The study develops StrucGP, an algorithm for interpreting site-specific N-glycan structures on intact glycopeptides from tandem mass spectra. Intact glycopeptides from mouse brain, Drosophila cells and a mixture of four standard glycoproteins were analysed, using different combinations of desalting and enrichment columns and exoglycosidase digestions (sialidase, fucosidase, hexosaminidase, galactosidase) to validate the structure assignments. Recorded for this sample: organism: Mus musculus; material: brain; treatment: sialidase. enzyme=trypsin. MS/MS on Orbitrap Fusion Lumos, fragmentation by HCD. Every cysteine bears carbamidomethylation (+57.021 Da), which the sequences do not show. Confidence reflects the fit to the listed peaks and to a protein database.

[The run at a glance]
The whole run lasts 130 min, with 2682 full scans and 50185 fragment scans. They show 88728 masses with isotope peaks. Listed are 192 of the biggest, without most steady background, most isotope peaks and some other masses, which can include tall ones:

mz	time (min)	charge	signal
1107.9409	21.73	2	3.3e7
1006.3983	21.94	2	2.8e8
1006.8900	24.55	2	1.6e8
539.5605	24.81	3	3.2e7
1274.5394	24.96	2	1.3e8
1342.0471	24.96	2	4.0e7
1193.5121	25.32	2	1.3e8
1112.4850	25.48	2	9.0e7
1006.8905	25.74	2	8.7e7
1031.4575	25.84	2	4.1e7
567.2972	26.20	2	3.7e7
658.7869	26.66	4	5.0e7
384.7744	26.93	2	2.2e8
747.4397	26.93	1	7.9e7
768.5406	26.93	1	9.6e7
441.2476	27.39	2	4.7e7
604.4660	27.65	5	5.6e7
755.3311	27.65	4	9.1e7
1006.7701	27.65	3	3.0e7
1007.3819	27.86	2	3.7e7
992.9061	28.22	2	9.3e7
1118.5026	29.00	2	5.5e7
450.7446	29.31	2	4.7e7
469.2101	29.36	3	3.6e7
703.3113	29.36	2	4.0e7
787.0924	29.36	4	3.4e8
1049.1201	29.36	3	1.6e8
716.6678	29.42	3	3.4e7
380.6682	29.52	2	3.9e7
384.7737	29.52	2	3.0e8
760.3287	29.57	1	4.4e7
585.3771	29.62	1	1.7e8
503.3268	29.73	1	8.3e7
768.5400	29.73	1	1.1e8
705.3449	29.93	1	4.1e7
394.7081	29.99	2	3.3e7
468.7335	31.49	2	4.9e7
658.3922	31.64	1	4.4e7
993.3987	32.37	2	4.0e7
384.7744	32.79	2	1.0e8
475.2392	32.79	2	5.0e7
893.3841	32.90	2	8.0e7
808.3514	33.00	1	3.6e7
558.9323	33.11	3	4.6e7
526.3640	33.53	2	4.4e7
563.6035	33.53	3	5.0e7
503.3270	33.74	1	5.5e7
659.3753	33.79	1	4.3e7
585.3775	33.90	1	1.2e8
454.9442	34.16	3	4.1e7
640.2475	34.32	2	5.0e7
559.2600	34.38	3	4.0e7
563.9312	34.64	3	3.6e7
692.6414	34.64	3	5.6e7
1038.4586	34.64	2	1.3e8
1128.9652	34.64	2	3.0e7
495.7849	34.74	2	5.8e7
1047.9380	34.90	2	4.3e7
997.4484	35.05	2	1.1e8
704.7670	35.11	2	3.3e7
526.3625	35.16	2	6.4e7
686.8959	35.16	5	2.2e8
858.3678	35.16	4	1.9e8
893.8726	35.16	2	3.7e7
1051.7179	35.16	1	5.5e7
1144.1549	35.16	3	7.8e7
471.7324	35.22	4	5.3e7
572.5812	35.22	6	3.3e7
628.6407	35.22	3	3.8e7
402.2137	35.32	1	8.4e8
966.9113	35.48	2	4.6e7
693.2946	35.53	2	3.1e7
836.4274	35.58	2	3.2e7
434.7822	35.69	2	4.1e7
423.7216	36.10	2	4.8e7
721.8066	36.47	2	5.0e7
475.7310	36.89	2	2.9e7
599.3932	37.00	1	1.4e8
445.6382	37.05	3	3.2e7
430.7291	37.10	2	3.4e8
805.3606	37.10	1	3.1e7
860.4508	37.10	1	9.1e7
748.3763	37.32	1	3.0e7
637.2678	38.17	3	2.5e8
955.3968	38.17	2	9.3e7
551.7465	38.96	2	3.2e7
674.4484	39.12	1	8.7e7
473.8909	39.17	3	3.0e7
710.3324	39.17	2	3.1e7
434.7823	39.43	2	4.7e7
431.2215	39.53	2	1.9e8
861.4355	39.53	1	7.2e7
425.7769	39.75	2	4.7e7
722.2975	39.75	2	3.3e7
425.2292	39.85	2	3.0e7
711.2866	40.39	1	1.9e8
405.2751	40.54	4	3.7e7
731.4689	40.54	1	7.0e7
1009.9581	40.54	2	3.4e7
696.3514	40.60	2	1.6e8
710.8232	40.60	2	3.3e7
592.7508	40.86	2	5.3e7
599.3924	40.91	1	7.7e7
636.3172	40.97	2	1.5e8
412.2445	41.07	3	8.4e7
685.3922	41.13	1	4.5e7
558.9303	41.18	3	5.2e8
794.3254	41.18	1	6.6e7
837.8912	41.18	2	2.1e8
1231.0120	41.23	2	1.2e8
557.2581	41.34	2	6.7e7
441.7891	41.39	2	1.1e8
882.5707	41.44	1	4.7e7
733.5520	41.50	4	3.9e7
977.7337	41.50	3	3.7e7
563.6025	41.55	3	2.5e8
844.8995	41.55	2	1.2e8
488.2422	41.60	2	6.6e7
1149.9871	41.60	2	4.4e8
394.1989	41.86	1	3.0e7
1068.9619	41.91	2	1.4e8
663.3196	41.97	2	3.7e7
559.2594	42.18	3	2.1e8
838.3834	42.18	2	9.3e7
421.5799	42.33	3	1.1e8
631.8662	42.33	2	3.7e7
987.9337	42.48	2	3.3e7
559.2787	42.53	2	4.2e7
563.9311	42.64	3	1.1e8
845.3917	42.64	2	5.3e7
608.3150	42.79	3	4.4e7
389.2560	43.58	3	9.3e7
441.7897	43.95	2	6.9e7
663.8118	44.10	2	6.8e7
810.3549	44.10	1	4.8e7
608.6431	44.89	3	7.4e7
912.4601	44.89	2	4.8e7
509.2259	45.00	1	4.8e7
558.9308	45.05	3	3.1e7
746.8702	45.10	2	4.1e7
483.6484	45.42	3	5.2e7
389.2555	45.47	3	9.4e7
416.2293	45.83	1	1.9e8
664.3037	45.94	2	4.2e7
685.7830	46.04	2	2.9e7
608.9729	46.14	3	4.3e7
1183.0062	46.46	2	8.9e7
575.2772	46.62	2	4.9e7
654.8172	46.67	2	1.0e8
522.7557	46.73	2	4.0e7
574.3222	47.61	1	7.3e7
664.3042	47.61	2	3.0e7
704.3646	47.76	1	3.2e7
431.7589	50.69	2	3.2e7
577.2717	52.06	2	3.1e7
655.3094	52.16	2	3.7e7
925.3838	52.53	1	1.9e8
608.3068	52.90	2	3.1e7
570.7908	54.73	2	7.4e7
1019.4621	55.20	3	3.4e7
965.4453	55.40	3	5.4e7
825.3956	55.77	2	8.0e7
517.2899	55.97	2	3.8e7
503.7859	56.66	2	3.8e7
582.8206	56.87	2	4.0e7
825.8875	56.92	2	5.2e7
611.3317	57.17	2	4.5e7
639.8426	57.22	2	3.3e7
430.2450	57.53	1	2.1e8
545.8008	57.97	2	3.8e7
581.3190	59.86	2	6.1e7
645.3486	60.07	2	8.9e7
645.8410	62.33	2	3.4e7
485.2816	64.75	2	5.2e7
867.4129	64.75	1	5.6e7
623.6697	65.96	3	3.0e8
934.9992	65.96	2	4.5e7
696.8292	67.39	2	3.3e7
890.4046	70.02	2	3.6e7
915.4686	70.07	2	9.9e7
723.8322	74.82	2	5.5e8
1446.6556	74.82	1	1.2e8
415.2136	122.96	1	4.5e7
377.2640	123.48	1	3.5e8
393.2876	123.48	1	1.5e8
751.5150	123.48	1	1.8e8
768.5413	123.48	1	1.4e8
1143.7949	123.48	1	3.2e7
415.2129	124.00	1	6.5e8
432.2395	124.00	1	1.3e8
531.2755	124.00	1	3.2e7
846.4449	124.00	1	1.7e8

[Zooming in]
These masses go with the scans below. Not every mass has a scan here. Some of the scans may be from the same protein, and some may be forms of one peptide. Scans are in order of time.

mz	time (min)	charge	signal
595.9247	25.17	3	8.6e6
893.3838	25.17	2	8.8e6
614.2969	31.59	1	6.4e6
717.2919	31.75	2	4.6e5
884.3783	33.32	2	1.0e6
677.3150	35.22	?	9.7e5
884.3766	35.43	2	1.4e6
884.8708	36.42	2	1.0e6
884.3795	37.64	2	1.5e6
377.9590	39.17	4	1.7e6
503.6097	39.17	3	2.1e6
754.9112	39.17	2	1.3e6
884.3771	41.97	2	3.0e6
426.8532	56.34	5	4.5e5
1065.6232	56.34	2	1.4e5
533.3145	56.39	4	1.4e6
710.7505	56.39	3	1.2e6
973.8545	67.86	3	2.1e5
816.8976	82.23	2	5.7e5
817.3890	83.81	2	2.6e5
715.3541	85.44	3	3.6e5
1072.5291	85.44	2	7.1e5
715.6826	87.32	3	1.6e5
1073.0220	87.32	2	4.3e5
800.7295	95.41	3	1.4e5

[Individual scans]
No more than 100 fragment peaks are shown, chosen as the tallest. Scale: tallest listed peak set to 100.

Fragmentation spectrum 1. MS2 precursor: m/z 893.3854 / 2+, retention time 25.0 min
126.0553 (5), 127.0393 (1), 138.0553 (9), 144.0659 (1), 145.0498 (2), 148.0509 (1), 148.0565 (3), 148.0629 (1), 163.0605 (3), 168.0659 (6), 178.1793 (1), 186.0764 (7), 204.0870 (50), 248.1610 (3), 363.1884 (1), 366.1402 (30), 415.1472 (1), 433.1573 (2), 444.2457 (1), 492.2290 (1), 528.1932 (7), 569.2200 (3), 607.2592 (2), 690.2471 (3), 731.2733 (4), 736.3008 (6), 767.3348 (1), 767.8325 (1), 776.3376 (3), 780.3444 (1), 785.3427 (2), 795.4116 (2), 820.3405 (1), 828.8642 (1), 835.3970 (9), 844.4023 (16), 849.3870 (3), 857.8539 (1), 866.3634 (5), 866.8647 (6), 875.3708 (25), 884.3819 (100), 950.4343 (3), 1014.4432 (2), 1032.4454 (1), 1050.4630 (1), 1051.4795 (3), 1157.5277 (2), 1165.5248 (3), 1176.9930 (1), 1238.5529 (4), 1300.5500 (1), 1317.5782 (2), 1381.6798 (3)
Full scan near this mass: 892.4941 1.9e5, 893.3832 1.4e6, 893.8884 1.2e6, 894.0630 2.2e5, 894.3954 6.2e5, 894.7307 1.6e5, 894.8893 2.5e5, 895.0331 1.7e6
Matched peaks:
y2+	248.1610
y3+	363.1884
b4-H2O+	415.1472
b4+	433.1573
y4+	492.2290
y5+	607.2592
y6+	736.3008
y14-H2O++	776.3376
y14++	785.3427
y15-NH3++	820.3405
y15++	828.8642
y7+	849.3870
precursor-H2O++	884.3819
y8+	950.4343
b10-H2O+	1032.4454
b10+	1050.4630
y9+	1051.4795
y10+	1165.5248
Peptide: ESSESTNTTIEDEDTK - 99%
Protein: Calcium/calmodulin-dependent protein kinase type II subunit alpha (Camk2a, P11798)

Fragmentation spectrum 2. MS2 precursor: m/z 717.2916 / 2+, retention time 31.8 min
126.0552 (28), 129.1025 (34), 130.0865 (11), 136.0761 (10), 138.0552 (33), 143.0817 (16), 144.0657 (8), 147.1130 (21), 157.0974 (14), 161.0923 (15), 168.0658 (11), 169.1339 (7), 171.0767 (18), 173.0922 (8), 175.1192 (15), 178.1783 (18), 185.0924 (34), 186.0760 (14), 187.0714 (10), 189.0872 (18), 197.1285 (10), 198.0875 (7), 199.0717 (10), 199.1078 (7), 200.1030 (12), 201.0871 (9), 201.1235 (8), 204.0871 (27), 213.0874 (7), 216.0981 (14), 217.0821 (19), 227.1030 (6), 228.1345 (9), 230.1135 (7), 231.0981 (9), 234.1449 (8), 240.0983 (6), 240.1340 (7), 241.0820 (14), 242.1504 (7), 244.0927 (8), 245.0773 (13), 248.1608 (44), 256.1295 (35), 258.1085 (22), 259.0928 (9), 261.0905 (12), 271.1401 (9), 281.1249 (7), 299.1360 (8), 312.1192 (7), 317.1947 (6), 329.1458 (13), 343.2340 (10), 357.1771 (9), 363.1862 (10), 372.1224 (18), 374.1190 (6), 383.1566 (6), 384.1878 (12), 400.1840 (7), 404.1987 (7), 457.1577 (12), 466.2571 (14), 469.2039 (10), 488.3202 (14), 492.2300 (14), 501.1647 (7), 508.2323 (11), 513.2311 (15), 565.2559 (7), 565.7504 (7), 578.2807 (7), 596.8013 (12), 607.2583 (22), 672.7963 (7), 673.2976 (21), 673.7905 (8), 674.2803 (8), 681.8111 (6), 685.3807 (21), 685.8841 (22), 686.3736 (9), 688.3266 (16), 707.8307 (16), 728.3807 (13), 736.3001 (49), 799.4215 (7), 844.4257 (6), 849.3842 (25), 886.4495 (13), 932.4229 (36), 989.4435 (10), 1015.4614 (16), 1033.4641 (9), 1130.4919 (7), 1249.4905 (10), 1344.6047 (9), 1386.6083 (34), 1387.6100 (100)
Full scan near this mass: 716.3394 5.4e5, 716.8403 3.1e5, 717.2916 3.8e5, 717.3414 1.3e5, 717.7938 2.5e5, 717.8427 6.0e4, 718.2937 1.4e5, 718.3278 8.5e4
Against scan 1, this peptide measures about 352.19 Da lighter. The peaks in common include that scan's y2+, y3+, y4+, y5+, y6+ and y7+.
Matched peaks:
y1-H2O+	129.1025
y1-NH3+	130.0865
y1+	147.1130
a2+	161.0923
b2-H2O+	171.0767
b2+	189.0872
y2+	248.1608
y3+	363.1862
internal-EDE	374.1190
y4+	492.2300
y5+	607.2583
y6+	736.3001
y7+	849.3842
y8-H3PO4+	932.4229
y9-H3PO4+	1033.4641
Peptide: STNTT(+79.97)IEDEDTK - 75%; or STNT(+79.97)TIEDEDTK - 25%
Protein: Calcium/calmodulin-dependent protein kinase type II subunit alpha (Camk2a, P11798)

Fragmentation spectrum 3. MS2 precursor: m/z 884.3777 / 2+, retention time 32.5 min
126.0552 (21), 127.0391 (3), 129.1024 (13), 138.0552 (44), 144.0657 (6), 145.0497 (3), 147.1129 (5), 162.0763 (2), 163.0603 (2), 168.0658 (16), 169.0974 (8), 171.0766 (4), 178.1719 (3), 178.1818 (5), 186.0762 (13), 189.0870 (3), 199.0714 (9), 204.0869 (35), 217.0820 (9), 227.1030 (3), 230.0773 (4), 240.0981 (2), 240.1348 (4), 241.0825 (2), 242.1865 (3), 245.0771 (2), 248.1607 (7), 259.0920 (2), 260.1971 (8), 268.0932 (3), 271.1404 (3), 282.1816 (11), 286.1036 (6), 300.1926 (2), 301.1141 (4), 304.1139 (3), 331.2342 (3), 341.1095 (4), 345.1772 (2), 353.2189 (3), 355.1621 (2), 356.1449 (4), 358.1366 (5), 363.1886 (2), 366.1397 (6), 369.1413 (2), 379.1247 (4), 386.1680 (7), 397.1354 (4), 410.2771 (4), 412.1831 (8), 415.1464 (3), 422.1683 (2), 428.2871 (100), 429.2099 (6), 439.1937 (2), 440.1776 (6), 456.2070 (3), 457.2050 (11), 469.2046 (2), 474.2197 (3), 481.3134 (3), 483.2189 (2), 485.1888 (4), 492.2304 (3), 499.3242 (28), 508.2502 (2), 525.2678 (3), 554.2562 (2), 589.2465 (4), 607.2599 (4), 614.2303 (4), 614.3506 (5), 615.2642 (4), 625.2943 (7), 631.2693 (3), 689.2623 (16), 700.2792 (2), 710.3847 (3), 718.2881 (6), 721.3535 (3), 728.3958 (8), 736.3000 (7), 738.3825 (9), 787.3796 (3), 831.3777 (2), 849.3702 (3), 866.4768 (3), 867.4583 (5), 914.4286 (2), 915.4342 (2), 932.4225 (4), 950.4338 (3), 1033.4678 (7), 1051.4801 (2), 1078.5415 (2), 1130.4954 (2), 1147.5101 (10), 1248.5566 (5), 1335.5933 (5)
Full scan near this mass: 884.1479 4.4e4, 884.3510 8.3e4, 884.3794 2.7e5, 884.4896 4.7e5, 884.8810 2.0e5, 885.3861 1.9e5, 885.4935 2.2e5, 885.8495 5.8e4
Matched peaks: nothing assigned
Peptide: unassigned

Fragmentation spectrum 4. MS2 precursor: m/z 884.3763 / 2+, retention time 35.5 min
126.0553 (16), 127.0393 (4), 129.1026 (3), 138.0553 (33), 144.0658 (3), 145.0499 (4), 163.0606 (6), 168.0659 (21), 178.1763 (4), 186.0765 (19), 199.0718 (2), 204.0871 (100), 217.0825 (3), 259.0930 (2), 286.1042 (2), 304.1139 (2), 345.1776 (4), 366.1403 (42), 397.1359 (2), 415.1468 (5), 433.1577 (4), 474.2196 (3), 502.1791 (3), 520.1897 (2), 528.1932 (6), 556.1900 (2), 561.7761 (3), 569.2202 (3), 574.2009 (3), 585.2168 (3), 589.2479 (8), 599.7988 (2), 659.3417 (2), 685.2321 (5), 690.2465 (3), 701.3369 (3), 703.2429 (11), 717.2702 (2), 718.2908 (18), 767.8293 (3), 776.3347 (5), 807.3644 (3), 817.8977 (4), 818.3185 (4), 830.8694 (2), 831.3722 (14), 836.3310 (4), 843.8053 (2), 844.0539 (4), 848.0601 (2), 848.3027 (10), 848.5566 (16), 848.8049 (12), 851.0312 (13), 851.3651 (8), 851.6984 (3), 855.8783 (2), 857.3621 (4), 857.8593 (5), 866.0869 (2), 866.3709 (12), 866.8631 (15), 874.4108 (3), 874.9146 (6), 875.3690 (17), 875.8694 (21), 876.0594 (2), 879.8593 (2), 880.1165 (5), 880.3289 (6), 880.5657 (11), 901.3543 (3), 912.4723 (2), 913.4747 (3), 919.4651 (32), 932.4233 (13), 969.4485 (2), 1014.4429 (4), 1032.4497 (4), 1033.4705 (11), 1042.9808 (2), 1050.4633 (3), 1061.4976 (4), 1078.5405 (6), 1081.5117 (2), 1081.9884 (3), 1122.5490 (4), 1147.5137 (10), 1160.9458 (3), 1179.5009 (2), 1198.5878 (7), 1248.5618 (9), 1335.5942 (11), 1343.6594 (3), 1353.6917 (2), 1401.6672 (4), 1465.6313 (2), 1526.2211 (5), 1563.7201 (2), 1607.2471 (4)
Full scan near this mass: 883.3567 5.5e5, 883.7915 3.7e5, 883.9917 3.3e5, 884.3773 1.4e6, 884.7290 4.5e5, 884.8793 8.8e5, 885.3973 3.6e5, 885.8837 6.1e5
Matched peaks:
y1-H2O+	129.1026
b2-H2O+	199.0718
b2+	217.0825
b3-H2O+	286.1042
b3+	304.1139
y3+	345.1776
b4-H2O+	415.1468
b4+	433.1577
y4+	474.2196
b5-H2O+	502.1791
b5+	520.1897
y5+	589.2479
b7-H2O+	717.2702
y6+	718.2908
y14-NH3++	767.8293
y14++	776.3347
b8-H2O+	818.3185
y7+	831.3722
b8+	836.3310
precursor-H2O++	875.3690
precursor-NH3++	875.8694
y8+	932.4233
b10-H2O+	1032.4497
y9+	1033.4705
b10+	1050.4633
y10+	1147.5137
b11+	1179.5009
y11+	1248.5618
y12+	1335.5942
Peptide: ESSESTNTTIEDED(-18.01)TK - 45%; or ESSESTNTTIEDEDT(-18.01)K - 25%; or ESSESTNTTIED(-18.01)EDTK - 10%; or ESSESTNTTIEDE(-18.01)DTK - 5%
Protein: Calcium/calmodulin-dependent protein kinase type II subunit alpha (Camk2a, P11798)

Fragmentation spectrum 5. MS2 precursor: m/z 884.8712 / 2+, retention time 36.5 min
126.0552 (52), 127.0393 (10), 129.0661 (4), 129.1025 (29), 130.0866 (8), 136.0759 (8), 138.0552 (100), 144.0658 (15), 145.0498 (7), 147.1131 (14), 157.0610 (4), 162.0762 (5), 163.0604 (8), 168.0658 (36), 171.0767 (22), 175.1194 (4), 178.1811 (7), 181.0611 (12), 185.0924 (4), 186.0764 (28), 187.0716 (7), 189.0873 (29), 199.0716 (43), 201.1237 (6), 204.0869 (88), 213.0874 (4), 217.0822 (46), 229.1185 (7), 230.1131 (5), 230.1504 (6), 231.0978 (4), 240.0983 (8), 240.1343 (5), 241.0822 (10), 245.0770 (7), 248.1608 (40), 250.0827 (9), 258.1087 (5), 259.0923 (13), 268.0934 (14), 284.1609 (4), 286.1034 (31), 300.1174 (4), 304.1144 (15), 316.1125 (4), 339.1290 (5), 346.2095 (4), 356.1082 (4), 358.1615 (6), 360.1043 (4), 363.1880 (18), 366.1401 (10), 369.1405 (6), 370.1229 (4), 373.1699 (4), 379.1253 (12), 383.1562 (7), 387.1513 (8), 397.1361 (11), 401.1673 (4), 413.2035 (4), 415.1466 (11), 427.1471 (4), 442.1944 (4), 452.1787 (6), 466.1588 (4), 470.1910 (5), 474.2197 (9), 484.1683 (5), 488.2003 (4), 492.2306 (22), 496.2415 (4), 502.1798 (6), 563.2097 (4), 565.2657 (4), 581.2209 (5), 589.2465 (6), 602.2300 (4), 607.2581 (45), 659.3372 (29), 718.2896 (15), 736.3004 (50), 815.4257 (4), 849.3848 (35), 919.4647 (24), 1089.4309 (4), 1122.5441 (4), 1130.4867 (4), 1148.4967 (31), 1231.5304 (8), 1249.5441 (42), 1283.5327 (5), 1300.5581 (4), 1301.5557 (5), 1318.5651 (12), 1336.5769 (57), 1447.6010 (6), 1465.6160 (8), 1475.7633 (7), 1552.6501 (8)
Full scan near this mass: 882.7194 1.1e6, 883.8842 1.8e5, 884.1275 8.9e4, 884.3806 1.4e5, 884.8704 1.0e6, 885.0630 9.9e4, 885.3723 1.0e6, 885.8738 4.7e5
Against scan 1, this peptide measures about 17.03 Da lighter. Recurring here: that scan's y2+, y3+, y4+, y5+, y6+ and y7+. Shifted by that mass: scan 1's y10+ to 1148.4967.
Matched peaks:
y1-H2O+	129.1025
y1-NH3+	130.0866
y1+	147.1131
a2+	189.0873
b2-H2O+	199.0716
b2+	217.0822
y2-H2O+	230.1504
internal-ED	245.0770
y2+	248.1608
b3-H2O+	286.1034
internal-TN(-17.03)T	300.1174
b3+	304.1144
internal-IED	358.1615
internal-DED	360.1043
y3+	363.1880
internal-STN(-17.03)T	387.1513
internal-TN(-17.03)TT	401.1673
internal-N(-17.03)TTI	413.2035
b4-H2O+	415.1466
y4-H2O+	474.2197
y4+	492.2306
b5-H2O+	502.1798
y5-H2O+	589.2465
y5+	607.2581
y6-H2O+	718.2896
y6+	736.3004
y7+	849.3848
y10-H2O+	1130.4867
y10+	1148.4967
y11-H2O+	1231.5304
y11+	1249.5441
y12-H2O+	1318.5651
y12+	1336.5769
y13-H2O+	1447.6010
y13+	1465.6160
y14+	1552.6501
Peptide: ESSESTN(-17.03)TTIEDEDTK - 70%
Protein: Calcium/calmodulin-dependent protein kinase type II subunit alpha (Camk2a, P11798), if the peptide is right

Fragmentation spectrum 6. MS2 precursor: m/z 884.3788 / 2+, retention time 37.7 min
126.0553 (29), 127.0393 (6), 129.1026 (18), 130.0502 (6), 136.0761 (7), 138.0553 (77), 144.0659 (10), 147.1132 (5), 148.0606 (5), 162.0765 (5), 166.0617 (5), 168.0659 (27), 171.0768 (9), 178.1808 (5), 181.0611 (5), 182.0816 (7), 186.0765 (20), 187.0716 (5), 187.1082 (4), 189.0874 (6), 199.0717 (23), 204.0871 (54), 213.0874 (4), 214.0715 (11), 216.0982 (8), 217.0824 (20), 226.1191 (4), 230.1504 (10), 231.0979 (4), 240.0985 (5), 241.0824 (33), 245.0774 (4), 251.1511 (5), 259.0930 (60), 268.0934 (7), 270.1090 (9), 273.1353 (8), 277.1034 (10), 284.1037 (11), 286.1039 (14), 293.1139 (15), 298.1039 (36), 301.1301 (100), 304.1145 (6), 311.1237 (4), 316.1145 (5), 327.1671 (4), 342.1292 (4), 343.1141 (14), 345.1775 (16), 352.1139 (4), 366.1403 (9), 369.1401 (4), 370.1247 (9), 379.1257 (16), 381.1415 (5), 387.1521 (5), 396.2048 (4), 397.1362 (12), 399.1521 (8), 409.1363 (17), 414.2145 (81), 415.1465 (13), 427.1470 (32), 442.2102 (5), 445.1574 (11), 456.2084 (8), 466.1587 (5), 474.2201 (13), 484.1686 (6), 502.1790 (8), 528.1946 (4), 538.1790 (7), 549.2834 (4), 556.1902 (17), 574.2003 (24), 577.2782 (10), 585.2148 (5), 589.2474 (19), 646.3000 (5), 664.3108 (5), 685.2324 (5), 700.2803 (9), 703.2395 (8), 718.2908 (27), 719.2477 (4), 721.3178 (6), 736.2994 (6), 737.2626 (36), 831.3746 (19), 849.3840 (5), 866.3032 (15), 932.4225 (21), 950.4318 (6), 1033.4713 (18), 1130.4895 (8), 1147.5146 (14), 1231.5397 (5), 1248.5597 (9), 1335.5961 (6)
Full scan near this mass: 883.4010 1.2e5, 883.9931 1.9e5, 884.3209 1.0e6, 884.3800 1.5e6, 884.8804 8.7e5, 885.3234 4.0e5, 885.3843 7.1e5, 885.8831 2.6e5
Matched peaks: nothing assigned
Peptide: none found

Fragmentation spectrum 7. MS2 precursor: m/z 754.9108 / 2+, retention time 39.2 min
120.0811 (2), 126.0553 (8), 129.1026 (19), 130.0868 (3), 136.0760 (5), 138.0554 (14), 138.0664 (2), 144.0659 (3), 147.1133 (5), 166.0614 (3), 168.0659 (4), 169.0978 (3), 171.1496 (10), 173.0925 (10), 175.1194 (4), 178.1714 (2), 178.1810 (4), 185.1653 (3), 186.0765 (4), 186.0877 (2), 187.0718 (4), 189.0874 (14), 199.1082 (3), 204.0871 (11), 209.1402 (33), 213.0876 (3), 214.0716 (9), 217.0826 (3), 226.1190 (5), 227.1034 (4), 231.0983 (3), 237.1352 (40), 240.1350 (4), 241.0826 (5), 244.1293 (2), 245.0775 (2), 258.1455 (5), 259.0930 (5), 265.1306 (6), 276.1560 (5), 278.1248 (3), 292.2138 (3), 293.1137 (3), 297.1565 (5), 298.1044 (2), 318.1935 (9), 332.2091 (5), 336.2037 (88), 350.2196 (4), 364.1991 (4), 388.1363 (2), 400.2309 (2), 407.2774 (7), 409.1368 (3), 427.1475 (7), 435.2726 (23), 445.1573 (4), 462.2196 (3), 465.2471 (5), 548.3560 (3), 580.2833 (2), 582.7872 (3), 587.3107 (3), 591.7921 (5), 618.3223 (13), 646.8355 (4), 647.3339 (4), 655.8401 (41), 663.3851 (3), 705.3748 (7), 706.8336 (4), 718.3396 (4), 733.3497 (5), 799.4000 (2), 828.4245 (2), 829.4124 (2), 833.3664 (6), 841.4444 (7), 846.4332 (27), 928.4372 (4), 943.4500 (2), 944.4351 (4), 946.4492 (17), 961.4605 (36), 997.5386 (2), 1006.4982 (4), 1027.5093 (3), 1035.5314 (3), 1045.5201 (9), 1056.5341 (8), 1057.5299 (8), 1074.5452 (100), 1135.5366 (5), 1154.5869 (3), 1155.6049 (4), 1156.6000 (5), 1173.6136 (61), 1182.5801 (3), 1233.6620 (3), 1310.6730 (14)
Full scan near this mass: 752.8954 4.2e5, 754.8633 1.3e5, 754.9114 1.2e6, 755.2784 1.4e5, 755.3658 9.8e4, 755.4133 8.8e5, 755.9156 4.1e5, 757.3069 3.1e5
Matched peaks:
y1-H2O+	129.1026
y1-NH3+	130.0868
y1+	147.1133
a2+	171.1496
internal-GE	187.0718
internal-VH-CO	209.1402
internal-EE-CO	231.0983
internal-VH	237.1352
internal-EE-H2O	241.0826
y2-H2O+	258.1455
internal-EE	259.0930
y2+	276.1560
b3-H2O+	318.1935
b3+	336.2037
internal-HVI	350.2196
a4+	407.2774
b4+	435.2726
y4+	462.2196
internal-HVID	465.2471
b5+	548.3560
y10++	587.3107
y5+	618.3223
y11-H2O++	646.8355
y11-H2O++ M+1	647.3339
y11++	655.8401
b6+	663.3851
y12++	705.3748
y6+	733.3497
y7-H2O+	828.4245
y7-NH3+	829.4124
y7+	846.4332
y8-H2O+	943.4500
y8-NH3+	944.4351
y8+	961.4605
y9-H2O+	1056.5341
y9-H2O+ M+1	1057.5299
y9+	1074.5452
y10-H2O+	1155.6049
y10+	1173.6136
b11+	1233.6620
y11+	1310.6730
Peptide: VVHVIDIDRGEEK - 99%
Protein: Aquaporin-4 (Aqp4, P55088)

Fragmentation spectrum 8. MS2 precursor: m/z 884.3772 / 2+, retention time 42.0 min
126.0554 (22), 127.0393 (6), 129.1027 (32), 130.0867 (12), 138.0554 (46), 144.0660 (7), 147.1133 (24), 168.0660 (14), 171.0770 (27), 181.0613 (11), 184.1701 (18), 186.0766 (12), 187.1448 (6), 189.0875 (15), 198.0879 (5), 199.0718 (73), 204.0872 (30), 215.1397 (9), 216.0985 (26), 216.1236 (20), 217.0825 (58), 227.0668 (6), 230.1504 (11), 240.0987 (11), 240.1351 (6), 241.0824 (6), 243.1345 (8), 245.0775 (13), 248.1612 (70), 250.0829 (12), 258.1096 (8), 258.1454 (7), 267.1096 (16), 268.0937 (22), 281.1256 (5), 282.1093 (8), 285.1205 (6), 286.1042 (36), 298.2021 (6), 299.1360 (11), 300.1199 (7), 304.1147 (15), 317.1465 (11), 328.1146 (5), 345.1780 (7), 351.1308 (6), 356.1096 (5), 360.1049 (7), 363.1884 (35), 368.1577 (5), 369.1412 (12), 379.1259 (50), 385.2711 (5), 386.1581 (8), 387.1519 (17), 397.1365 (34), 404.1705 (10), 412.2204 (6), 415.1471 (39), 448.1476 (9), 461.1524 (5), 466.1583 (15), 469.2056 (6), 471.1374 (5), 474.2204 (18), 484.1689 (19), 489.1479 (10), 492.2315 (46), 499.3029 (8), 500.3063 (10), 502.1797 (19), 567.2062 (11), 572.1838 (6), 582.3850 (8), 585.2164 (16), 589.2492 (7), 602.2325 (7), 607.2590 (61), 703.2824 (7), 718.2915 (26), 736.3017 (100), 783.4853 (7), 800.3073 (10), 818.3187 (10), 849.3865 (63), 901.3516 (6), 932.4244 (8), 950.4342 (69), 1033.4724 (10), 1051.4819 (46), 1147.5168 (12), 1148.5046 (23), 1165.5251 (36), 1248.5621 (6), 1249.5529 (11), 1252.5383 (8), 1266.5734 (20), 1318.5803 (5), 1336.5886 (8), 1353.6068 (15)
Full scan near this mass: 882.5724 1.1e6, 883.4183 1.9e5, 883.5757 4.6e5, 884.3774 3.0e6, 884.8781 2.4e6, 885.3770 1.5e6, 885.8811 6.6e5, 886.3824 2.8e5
Matched peaks: nothing assigned
Peptide: not identified

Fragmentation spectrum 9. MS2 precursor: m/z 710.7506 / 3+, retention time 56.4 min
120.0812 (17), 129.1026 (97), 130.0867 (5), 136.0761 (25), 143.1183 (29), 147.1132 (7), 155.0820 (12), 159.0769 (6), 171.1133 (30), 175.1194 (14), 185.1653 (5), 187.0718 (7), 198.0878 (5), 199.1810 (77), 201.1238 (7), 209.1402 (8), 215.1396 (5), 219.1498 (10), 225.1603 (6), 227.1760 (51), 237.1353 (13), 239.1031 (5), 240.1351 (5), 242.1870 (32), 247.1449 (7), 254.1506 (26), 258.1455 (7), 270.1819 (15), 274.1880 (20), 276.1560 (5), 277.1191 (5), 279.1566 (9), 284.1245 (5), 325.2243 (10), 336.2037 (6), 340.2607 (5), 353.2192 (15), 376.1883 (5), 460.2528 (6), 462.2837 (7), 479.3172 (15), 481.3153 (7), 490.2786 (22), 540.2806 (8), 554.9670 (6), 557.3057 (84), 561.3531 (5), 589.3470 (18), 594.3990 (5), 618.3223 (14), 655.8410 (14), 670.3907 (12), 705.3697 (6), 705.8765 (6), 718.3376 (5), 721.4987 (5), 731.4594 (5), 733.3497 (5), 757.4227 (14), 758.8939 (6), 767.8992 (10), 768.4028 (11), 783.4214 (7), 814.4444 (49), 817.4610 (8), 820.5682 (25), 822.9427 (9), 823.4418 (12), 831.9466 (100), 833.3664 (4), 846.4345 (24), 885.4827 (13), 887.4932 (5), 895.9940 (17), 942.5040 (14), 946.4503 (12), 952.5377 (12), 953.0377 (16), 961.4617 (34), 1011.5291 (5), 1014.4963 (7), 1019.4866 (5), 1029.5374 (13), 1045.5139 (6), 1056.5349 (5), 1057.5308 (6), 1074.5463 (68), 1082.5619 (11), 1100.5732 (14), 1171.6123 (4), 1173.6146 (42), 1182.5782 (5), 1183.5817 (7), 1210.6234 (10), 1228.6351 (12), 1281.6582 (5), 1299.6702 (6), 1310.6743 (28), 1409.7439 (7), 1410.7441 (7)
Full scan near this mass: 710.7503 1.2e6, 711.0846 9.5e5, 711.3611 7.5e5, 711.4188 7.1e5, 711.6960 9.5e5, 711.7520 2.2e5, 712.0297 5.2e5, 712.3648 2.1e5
Against scan 7, the neutral mass is about 621.42 Da heavier. The peaks in common include scan 7's y6+, y7+, y8+, y9+, y10+, y11+, y11++ and y12++.
Matched peaks:
y1-H2O+	129.1026
y1-NH3+	130.0867
y1+	147.1132
a2+	199.1810
b2+	227.1760
internal-PGV	254.1506
y2-H2O+	258.1455
y2+	276.1560
internal-VVH	336.2037
b3+	340.2607
internal-PGVV	353.2192
b9++	479.3172
internal-PGVVH	490.2786
internal-PGVVHV	589.3470
y5+	618.3223
y11++	655.8410
y12++	705.3697
y12++ M+1	705.8765
b7+	721.4987
y6+	733.3497
y14++	783.4214
b8+	820.5682
y15-H2O++	822.9427
y15-H2O++ M+1	823.4418
y15++	831.9466
y7+	846.4345
y16++	895.9940
y17++	952.5377
y17++ M+1	953.0377
y8+	961.4617
y9-H2O+	1056.5349
y9-H2O+ M+1	1057.5308
y9+	1074.5463
y10+	1173.6146
y11+	1310.6743
y12+	1409.7439
y12+ M+1	1410.7441
Peptide: LILKPGVVHVIDIDRGEEK - 99%
Protein: Aquaporin-4 (Aqp4, P55088)

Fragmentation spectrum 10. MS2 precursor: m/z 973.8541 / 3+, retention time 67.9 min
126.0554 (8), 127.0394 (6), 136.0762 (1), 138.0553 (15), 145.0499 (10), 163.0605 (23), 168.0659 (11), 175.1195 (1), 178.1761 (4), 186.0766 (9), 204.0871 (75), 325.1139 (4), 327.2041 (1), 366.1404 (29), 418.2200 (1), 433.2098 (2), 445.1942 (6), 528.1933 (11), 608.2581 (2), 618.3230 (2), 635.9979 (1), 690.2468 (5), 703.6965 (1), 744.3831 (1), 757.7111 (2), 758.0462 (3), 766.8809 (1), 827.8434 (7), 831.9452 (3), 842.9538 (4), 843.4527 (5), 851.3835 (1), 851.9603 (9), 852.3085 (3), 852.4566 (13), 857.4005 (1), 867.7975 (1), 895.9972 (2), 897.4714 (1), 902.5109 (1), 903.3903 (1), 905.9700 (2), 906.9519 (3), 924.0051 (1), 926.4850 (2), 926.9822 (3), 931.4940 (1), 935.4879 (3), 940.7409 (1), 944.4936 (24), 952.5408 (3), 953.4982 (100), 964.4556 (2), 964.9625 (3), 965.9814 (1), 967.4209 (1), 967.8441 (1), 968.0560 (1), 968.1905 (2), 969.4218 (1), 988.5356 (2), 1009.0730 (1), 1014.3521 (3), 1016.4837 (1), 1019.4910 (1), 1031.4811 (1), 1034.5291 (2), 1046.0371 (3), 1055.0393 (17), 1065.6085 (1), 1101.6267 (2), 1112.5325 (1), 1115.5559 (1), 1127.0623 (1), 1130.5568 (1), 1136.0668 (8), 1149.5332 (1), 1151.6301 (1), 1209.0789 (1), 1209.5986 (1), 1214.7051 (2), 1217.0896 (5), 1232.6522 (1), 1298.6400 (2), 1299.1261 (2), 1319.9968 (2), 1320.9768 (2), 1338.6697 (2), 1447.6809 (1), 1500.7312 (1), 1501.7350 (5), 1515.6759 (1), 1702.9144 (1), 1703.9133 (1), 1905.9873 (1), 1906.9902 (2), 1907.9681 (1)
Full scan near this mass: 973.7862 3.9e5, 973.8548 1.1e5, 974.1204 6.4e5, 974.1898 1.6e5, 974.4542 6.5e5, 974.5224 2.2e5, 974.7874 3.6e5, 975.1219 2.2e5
Compared with scan 9, this peptide measures about 789.31 Da heavier. The peaks in common include scan 9's y5+, y15++, y16++ and y17++. Moved by the same mass: scan 9's b2+ to 1016.4837 (b9+ here).
Matched peaks:
b4+	445.1942
y5+	618.3230
y15++	831.9452
y16++	895.9972
b8+	903.3903
y17++	952.5408
precursor-H2O+++	967.8441
precursor-NH3+++	968.1905
y18++	1009.0730
b9+	1016.4837
y19++	1065.6085
b10-NH3+	1112.5325
b21++	1151.6301
Peptide: SQ(+0.98)VETEDLILKPGVVHVIDIDRGEEK - 55%
Protein: Aquaporin-4 (Aqp4, P55088), if the peptide is right

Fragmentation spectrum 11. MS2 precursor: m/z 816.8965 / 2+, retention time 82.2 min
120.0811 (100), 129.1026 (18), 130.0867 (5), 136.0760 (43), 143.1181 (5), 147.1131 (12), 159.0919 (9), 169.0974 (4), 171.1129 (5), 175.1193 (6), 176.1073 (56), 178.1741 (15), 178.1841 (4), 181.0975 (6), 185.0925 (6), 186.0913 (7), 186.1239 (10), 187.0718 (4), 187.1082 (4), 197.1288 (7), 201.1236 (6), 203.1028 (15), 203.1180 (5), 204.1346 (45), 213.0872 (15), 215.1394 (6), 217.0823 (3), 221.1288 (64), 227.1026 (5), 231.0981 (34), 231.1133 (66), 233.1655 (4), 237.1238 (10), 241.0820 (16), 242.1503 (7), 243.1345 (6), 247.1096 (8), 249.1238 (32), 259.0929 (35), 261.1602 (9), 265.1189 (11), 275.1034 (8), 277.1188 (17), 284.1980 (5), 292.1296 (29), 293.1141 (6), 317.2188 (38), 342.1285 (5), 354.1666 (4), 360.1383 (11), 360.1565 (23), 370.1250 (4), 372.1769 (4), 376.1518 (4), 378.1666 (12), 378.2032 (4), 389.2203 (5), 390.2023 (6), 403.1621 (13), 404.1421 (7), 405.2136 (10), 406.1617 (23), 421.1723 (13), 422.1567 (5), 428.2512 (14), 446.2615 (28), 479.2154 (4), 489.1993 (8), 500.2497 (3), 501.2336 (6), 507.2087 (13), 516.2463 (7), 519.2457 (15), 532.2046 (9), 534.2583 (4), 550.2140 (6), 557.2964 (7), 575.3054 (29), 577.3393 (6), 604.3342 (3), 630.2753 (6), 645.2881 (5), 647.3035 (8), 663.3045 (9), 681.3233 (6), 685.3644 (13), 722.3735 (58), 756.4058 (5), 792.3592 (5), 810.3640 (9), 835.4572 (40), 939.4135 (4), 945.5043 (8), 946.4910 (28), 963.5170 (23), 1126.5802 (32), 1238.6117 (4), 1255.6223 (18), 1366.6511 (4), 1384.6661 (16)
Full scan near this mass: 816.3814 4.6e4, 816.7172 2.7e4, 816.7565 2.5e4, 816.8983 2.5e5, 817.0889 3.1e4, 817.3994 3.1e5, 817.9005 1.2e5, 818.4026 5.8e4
Matched peaks:
immonium F	120.0811
y1-H2O+	129.1026
y1-NH3+	130.0867
immonium Y	136.0760
internal-LG-CO	143.1181
y1+	147.1131
internal-LG	171.1129
y2-H2O+	186.1239
y2-NH3+	187.1082
internal-TE-CO	203.1028
y2+	204.1346
internal-TE-H2O	213.0872
internal-EL-CO	215.1394
a2+	221.1288
internal-TE	231.0981
b2-H2O+	231.1133
internal-LF-CO	233.1655
internal-EE-H2O	241.0820
internal-QL	242.1503
internal-EL	243.1345
b2+	249.1238
internal-EE	259.0929
internal-LF	261.1602
internal-EY-CO	265.1189
internal-EY-H2O	275.1034
internal-FE	277.1188
internal-YQ	292.1296
internal-EY	293.1141
y3+	317.2188
internal-TEE-H2O	342.1285
internal-EEL-H2O	354.1666
internal-TEE	360.1383
b3-H2O+	360.1565
internal-EEL	372.1769
b3+	378.1666
internal-QLF	389.2203
internal-LFE	390.2023
internal-EYQ-H2O	403.1621
internal-YQL	405.2136
internal-FEE	406.1617
internal-EYQ	421.1723
internal-EEY	422.1567
y4-H2O+	428.2512
y4+	446.2615
a4+	479.2154
b4-H2O+	489.1993
b4+	507.2087
internal-LFEE	519.2457
internal-EYQL	534.2583
internal-EEYQ	550.2140
y5-H2O+	557.2964
y5+	575.3054
y6+	722.3735
y7+	835.4572
y8-H2O+	945.5043
y8-NH3+	946.4910
y8+	963.5170
y9+	1126.5802
y10+	1255.6223
y11-H2O+	1366.6511
y11+	1384.6661
Peptide: FTEEYQLFEELGK - 99%
Protein: Calcium/calmodulin-dependent protein kinase type II subunit alpha (Camk2a, P11798)

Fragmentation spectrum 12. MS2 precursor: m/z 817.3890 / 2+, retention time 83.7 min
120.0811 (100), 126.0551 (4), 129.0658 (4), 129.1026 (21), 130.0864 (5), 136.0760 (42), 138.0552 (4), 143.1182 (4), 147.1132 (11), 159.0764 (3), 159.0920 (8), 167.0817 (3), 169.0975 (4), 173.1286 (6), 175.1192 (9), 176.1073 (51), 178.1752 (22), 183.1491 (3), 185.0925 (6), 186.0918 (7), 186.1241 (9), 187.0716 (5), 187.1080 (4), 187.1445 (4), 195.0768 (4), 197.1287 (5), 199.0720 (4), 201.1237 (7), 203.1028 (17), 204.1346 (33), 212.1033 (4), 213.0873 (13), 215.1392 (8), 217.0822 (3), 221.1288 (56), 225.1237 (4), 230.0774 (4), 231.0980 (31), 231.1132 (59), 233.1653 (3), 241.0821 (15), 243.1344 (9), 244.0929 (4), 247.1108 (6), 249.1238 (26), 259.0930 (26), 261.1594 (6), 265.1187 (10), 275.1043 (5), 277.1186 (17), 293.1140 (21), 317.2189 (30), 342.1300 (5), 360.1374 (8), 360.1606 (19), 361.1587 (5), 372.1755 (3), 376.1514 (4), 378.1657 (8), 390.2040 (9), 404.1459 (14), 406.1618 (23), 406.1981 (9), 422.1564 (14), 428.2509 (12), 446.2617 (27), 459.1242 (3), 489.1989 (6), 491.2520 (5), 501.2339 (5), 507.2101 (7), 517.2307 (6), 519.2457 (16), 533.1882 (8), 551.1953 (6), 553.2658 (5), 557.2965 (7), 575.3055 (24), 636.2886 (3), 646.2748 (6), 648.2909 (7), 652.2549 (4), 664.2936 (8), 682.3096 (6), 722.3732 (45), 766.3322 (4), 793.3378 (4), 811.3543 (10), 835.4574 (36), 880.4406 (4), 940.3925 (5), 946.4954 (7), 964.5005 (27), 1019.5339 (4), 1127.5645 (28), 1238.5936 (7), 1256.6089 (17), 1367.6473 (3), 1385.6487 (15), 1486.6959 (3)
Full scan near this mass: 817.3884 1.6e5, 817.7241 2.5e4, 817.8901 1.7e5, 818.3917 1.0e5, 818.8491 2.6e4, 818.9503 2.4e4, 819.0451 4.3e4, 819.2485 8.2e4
Relative to scan 11, this peptide measures about 0.99 Da heavier. Recurring here: that scan's b4+, y1+, y2+, y3+, y4+, y5+, y6+ and y7+. Shifted by that mass: that scan's y8+ to 964.5005, y9+ to 1127.5645, y10+ to 1256.6089, y11+ to 1385.6487.
Matched peaks:
immonium F	120.0811
y1-H2O+	129.1026
y1-NH3+	130.0864
immonium Y	136.0760
y1+	147.1132
y2-H2O+	186.1241
y2-NH3+	187.1080
internal-TE-CO	203.1028
y2+	204.1346
internal-TE-H2O	213.0873
internal-Q(+0.98)L-CO	215.1392
a2+	221.1288
internal-TE	231.0980
b2-H2O+	231.1132
internal-LF-CO	233.1653
internal-EE-H2O	241.0821
internal-Q(+0.98)L	243.1344
b2+	249.1238
internal-EE	259.0930
internal-LF	261.1594
internal-EY-CO	265.1187
internal-EY-H2O	275.1043
internal-FE	277.1186
internal-EY	293.1140
y3+	317.2189
internal-EEL	372.1755
b3+	378.1657
internal-Q(+0.98)LF	390.2040
internal-EEY-H2O	404.1459
internal-FEE	406.1618
internal-YQ(+0.98)L	406.1981
internal-EEY	422.1564
y4-H2O+	428.2509
y4+	446.2617
b4-H2O+	489.1989
b4+	507.2101
internal-Q(+0.98)LFE	519.2457
internal-EEYQ(+0.98)	551.1953
internal-YQ(+0.98)LF	553.2658
y5-H2O+	557.2965
y5+	575.3055
y6+	722.3732
y7+	835.4574
y8-H2O+	946.4954
y8+	964.5005
y9+	1127.5645
y10-H2O+	1238.5936
y10+	1256.6089
y11-H2O+	1367.6473
y11+	1385.6487
y12+	1486.6959
Peptide: FTEEYQ(+0.98)LFEELGK - 99%
Protein: Calcium/calmodulin-dependent protein kinase type II subunit alpha (Camk2a, P11798)

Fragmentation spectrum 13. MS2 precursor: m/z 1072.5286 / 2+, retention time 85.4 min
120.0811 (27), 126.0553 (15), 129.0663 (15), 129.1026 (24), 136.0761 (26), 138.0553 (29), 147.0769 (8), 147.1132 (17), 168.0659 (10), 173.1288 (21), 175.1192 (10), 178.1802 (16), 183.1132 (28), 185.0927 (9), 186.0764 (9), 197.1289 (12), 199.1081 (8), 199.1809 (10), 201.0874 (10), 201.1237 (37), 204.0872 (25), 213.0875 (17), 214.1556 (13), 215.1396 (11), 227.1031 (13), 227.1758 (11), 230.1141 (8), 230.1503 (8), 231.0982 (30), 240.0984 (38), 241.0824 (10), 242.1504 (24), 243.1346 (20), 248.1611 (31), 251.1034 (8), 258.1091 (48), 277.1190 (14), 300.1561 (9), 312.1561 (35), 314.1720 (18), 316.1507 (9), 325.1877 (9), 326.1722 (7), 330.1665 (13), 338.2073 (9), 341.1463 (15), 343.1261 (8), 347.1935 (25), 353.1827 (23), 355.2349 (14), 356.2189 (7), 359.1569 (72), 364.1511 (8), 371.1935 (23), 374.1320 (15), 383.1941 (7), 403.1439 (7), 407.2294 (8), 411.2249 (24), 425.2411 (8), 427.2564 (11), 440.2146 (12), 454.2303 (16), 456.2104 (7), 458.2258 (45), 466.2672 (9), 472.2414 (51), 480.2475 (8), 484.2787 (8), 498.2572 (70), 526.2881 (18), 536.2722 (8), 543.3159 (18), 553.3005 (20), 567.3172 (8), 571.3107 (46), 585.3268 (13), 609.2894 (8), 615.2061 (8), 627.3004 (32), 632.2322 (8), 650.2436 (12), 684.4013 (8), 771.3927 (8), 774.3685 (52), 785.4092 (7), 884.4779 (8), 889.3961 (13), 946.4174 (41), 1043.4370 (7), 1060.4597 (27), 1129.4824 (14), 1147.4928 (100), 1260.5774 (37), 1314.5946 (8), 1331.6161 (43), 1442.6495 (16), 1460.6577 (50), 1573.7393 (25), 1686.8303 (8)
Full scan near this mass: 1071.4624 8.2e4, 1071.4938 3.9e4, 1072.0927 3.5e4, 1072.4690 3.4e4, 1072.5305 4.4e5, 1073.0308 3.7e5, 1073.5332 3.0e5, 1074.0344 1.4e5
Matched peaks:
immonium F	120.0811
y1-H2O+	129.1026
immonium Y	136.0761
y1+	147.1132
a2+	173.1288
b2-H2O+	183.1132
internal-LI-CO	199.1809
internal-EA	201.0874
b2+	201.1237
internal-TE-H2O	213.0875
internal-QL-CO	214.1556
internal-IE-CO	215.1396
internal-LI	227.1758
internal-EQ-CO	230.1141
y2-H2O+	230.1503
internal-TE	231.0982
internal-EQ-H2O	240.0984
internal-QL	242.1504
internal-IE	243.1346
y2+	248.1611
internal-SY	251.1034
internal-EQ	258.1091
internal-FE	277.1190
b3-H2O+	312.1561
internal-IEA	314.1720
b3+	330.1665
internal-LIE-H2O	338.2073
internal-TEQ-H2O	341.1463
internal-EQL-H2O	353.1827
internal-QLI	355.2349
internal-LIE	356.2189
internal-TEQ	359.1569
internal-FES	364.1511
internal-EQL	371.1935
internal-SNGD	374.1320
y3+	411.2249
internal-LIEA	427.2564
b4-H2O+	440.2146
b4+	458.2258
internal-TEQL	472.2414
y4-H2O+	480.2475
internal-EQLI	484.2787
y4+	498.2572
a5+	543.3159
b5-H2O+	553.3005
b5+	571.3107
y5-H2O+	609.2894
y5+	627.3004
b6+	684.4013
y6+	774.3685
b8+	884.4779
y7+	889.3961
y8+	946.4174
y9-NH3+	1043.4370
y9+	1060.4597
y10-H2O+	1129.4824
y10+	1147.4928
y11+	1260.5774
y12-NH3+	1314.5946
y12+	1331.6161
y13-H2O+	1442.6495
y13+	1460.6577
y14+	1573.7393
y15+	1686.8303
Peptide: VTEQLIEAISNGDFESYTK - 99%
Protein: Calcium/calmodulin-dependent protein kinase type II subunit alpha (Camk2a, P11798)

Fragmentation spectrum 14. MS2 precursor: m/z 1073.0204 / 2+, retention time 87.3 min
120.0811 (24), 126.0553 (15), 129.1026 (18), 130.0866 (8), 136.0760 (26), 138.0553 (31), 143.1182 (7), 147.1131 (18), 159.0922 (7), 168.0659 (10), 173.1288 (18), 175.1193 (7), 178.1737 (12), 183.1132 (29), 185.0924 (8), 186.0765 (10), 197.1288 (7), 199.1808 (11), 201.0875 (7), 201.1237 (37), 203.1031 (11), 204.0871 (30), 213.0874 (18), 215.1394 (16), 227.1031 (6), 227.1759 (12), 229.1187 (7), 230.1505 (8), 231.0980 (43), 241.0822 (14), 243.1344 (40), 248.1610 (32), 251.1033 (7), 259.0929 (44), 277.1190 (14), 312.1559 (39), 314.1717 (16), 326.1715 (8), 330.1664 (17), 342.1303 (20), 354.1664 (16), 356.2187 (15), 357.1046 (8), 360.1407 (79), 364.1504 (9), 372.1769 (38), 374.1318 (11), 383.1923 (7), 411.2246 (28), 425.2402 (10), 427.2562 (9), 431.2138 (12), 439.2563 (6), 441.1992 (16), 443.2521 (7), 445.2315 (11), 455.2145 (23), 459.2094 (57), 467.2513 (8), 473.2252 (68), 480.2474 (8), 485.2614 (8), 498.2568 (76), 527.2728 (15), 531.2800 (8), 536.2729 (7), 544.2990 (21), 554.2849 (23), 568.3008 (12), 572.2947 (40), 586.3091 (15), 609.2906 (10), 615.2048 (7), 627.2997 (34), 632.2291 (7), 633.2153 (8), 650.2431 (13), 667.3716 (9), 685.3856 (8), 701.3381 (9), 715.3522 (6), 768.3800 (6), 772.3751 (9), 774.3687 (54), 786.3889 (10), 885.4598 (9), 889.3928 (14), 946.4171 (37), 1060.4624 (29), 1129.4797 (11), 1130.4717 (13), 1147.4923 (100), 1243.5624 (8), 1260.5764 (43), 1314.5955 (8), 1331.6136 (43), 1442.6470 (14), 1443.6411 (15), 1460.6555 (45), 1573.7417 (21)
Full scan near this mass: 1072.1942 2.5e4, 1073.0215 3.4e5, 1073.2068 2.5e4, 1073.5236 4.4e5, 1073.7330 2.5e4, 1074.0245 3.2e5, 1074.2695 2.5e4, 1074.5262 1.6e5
Relative to scan 13, the neutral mass is about 0.98 Da heavier. Shared peaks include that scan's y7+, y8+, y9+, y10+, y11+, y12+, y13+ and y14+. Shifted by that mass: scan 13's b4+ to 459.2094, b5+ to 572.2947, b8+ to 885.4598.
Matched peaks:
immonium F	120.0811
y1-H2O+	129.1026
y1-NH3+	130.0866
immonium Y	136.0760
y1+	147.1131
a2+	173.1288
b2-H2O+	183.1132
internal-LI-CO	199.1808
internal-EA	201.0875
b2+	201.1237
internal-TE-CO	203.1031
internal-TE-H2O	213.0874
internal-Q(+0.98)L-CO	215.1394
internal-LI	227.1759
y2-H2O+	230.1505
internal-TE	231.0980
internal-EQ(+0.98)-H2O	241.0822
internal-Q(+0.98)L	243.1344
y2+	248.1610
internal-SY	251.1033
internal-EQ(+0.98)	259.0929
internal-FE	277.1190
b3-H2O+	312.1559
internal-IEA	314.1717
b3+	330.1664
internal-TEQ(+0.98)-H2O	342.1303
internal-EQ(+0.98)L-H2O	354.1664
internal-Q(+0.98)LI	356.2187
internal-TEQ(+0.98)	360.1407
internal-FES	364.1504
internal-EQ(+0.98)L	372.1769
internal-SNGD	374.1318
y3+	411.2246
internal-LIEA	427.2562
a4+	431.2138
b4-H2O+	441.1992
b4+	459.2094
internal-TEQ(+0.98)L	473.2252
y4-H2O+	480.2474
internal-EQ(+0.98)LI	485.2614
y4+	498.2568
a5+	544.2990
b5-H2O+	554.2849
b5+	572.2947
y5-H2O+	609.2906
y5+	627.2997
b6-H2O+	667.3716
y6+	774.3687
b8+	885.4598
y7+	889.3928
y8+	946.4171
y9+	1060.4624
y10-H2O+	1129.4797
y10-NH3+	1130.4717
y10+	1147.4923
y11+	1260.5764
y12-NH3+	1314.5955
y12+	1331.6136
y13-H2O+	1442.6470
y13-NH3+	1443.6411
y13+	1460.6555
y14+	1573.7417
Peptide: VTEQ(+0.98)LIEAISNGDFESYTK - 99%
Protein: Calcium/calmodulin-dependent protein kinase type II subunit alpha (Camk2a, P11798)

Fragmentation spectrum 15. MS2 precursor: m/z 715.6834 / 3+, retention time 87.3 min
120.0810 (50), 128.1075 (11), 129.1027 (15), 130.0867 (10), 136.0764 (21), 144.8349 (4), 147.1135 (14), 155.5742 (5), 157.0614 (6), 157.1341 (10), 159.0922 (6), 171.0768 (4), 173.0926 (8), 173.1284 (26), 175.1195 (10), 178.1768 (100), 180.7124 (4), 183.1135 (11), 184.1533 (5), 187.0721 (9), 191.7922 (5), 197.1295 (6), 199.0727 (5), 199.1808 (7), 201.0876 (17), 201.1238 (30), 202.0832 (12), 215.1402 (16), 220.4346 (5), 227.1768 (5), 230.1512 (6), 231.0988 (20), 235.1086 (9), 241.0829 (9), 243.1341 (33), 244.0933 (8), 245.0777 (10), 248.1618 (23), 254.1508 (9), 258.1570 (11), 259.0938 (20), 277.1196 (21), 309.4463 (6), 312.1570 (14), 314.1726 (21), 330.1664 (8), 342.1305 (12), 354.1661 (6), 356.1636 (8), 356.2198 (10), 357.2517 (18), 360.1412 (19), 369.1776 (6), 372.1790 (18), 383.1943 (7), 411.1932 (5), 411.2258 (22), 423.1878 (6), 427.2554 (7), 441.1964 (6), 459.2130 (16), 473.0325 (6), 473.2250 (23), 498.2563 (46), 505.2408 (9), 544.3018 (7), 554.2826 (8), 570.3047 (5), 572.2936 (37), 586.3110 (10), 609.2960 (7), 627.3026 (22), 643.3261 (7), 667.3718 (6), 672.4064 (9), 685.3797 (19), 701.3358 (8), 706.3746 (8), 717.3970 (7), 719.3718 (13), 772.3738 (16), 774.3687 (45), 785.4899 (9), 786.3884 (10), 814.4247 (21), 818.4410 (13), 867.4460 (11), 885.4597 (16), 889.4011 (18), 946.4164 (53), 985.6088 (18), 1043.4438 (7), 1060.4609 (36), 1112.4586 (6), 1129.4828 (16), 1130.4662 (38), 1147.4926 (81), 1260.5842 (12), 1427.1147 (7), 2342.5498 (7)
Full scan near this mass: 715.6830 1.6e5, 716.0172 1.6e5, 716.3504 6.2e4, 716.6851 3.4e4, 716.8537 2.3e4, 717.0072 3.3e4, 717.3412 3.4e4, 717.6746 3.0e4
The same neutral mass as scan 14, in a different charge state and at about the same time. The peaks in common include scan 14's y4+, y5+, y6+, y7+, y8+, y9+, y10+ and y11+.
Matched peaks:
immonium F	120.0810
y1-H2O+	129.1027
y1-NH3+	130.0867
immonium Y	136.0764
y1+	147.1135
internal-EA-CO	173.0926
a2+	173.1284
b2-H2O+	183.1135
internal-LI-CO	199.1808
internal-EA	201.0876
b2+	201.1238
internal-SN	202.0832
internal-Q(+0.98)L-CO	215.1402
internal-LI	227.1768
y2-H2O+	230.1512
internal-TE	231.0988
internal-EQ(+0.98)-H2O	241.0829
internal-Q(+0.98)L	243.1341
y2+	248.1618
internal-EQ(+0.98)	259.0938
internal-FE	277.1196
b3-H2O+	312.1570
internal-IEA	314.1726
b3+	330.1664
internal-TEQ(+0.98)-H2O	342.1305
internal-EQ(+0.98)L-H2O	354.1661
internal-Q(+0.98)LI	356.2198
internal-TEQ(+0.98)	360.1412
internal-EQ(+0.98)L	372.1790
y3+	411.2258
internal-LIEA	427.2554
b4-H2O+	441.1964
b4+	459.2130
internal-TEQ(+0.98)L	473.2250
y4+	498.2563
a5+	544.3018
b5-H2O+	554.2826
b5+	572.2936
y5-H2O+	609.2960
y5+	627.3026
b6-H2O+	667.3718
b6+	685.3797
y6+	774.3687
b7+	814.4247
b8-H2O+	867.4460
b8+	885.4597
y7+	889.4011
y8+	946.4164
y9-NH3+	1043.4438
y9+	1060.4609
y10-H2O+	1129.4828
y10-NH3+	1130.4662
y10+	1147.4926
y11+	1260.5842
Peptide: VTEQ(+0.98)LIEAISNGDFESYTK - 99%
Protein: Calcium/calmodulin-dependent protein kinase type II subunit alpha (Camk2a, P11798)

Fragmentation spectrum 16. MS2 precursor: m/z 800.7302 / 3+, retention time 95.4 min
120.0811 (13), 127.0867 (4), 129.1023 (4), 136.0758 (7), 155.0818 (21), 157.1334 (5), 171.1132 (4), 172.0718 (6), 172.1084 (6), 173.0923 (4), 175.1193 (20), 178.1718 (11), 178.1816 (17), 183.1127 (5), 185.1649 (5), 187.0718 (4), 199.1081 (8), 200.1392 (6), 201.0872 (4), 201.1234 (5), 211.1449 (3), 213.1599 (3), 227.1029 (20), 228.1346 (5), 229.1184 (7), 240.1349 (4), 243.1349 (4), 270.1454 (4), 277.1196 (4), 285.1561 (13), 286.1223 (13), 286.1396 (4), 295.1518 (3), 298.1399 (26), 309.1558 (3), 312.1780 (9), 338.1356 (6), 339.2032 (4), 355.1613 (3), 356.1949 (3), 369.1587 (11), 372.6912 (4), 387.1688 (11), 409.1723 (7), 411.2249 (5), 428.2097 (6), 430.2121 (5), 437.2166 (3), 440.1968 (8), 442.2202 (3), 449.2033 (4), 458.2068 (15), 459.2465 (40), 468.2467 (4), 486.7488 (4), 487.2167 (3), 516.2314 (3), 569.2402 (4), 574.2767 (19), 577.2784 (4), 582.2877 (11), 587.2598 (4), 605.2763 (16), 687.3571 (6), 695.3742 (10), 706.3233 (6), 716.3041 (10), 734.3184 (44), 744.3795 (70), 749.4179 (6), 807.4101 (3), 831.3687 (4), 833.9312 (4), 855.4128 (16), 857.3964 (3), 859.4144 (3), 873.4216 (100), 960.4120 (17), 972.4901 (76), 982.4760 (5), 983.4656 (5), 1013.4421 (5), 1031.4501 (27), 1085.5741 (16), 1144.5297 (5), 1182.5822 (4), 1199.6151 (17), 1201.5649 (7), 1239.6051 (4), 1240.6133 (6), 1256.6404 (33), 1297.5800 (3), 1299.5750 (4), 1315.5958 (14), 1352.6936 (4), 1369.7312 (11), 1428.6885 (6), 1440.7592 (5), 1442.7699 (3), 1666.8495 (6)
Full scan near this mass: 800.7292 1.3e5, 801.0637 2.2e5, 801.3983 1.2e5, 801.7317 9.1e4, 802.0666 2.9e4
Matched peaks:
immonium F	120.0811
a2+	127.0867
b2+	155.0818
internal-LG	171.1132
internal-GN	172.0718
internal-TA	173.0923
y1+	175.1193
internal-LV-CO	185.1649
internal-EG	187.0718
internal-EP-CO	199.1081
internal-NL-CO	200.1392
internal-EA	201.0872
internal-VE-CO	201.1234
internal-LV	213.1599
internal-EP	227.1029
internal-NL	228.1346
internal-VE	229.1184
internal-FE	277.1196
internal-LGN	285.1561
b3+	286.1223
internal-VEG	286.1396
y2-NH3+	295.1518
internal-PEA	298.1399
y2+	312.1780
internal-ALGN	356.1949
b4-H2O+	369.1587
y6++	372.6912
b4+	387.1688
internal-PEAL	411.2249
y7-H2O++	428.2097
a5+	430.2121
y7++	437.2166
b5-H2O+	440.1968
y3-NH3+	442.2202
internal-TAFE	449.2033
b5+	458.2068
y3+	459.2465
internal-PEALG	468.2467
y8++	486.7488
y4+	574.2767
a6+	577.2784
internal-PEALGN	582.2877
b6-H2O+	587.2598
b6+	605.2763
y5+	687.3571
a7+	706.3233
b7-H2O+	716.3041
b7+	734.3184
y6+	744.3795
b8+	831.3687
y15++	833.9312
y7-H2O+	855.4128
y7+	873.4216
b9+	960.4120
y8+	972.4901
b10-H2O+	1013.4421
b10+	1031.4501
y9+	1085.5741
b11+	1144.5297
y10-NH3+	1182.5822
y10+	1199.6151
b12+	1201.5649
y11-NH3+	1239.6051
y11-NH3+ M+1	1240.6133
y11+	1256.6404
b13-H2O+	1297.5800
b13+	1315.5958
y12-NH3+	1352.6936
y12+	1369.7312
b14+	1428.6885
y13+	1440.7592
y15+	1666.8495
Peptide: PGMTAFEPEALGNLVEGLDFHR - 99%
Protein: Calcium/calmodulin-dependent protein kinase type II subunit alpha (Camk2a, P11798)

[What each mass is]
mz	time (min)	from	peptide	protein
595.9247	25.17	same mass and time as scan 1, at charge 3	ESSESTNTTIEDEDTK	Camk2a
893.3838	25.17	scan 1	ESSESTNTTIEDEDTK	Camk2a
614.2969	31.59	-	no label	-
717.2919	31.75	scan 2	STNTT(+79.97)IEDEDTK (site uncertain)	Camk2a
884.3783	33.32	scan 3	no label	-
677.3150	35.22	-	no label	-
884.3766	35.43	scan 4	ESSESTNTTIEDED(-18.01)TK (site uncertain)	Camk2a
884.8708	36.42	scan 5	ESSESTN(-17.03)TTIEDEDTK (uncertain)	Camk2a, if the peptide is right
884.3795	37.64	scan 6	no label	-
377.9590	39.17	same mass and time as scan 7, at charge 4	VVHVIDIDRGEEK	Aqp4
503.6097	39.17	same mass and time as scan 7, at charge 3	VVHVIDIDRGEEK	Aqp4
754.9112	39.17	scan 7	VVHVIDIDRGEEK	Aqp4
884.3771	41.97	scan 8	no label	-
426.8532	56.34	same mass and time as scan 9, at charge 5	LILKPGVVHVIDIDRGEEK	Aqp4
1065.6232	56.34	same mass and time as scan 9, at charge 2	LILKPGVVHVIDIDRGEEK	Aqp4
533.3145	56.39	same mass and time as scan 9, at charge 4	LILKPGVVHVIDIDRGEEK	Aqp4
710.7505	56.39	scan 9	LILKPGVVHVIDIDRGEEK	Aqp4
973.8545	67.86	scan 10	SQ(+0.98)VETEDLILKPGVVHVIDIDRGEEK (uncertain)	Aqp4, if the peptide is right
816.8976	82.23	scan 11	FTEEYQLFEELGK	Camk2a
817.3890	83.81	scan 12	FTEEYQ(+0.98)LFEELGK	Camk2a
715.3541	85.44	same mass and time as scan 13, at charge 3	VTEQLIEAISNGDFESYTK	Camk2a
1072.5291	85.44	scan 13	VTEQLIEAISNGDFESYTK	Camk2a
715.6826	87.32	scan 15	VTEQ(+0.98)LIEAISNGDFESYTK	Camk2a
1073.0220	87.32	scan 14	VTEQ(+0.98)LIEAISNGDFESYTK	Camk2a
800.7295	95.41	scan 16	PGMTAFEPEALGNLVEGLDFHR	Camk2a

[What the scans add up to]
- Scans 1, 2, 4, 11, 12, 13, 14, 15 and 16: 5 peptides of Calcium/calmodulin-dependent protein kinase type II subunit alpha (Camk2a, P11798). These scans cover residues 9-21, 329-344, 353-371 and 375-396 of its 478 residues. Scan 5 may belong here too.
- Scans 7 and 9: 2 peptides of Aquaporin-4 (Aqp4, P55088). These scans cover residues 292-310 of its 323 residues. Scan 10 may belong here too.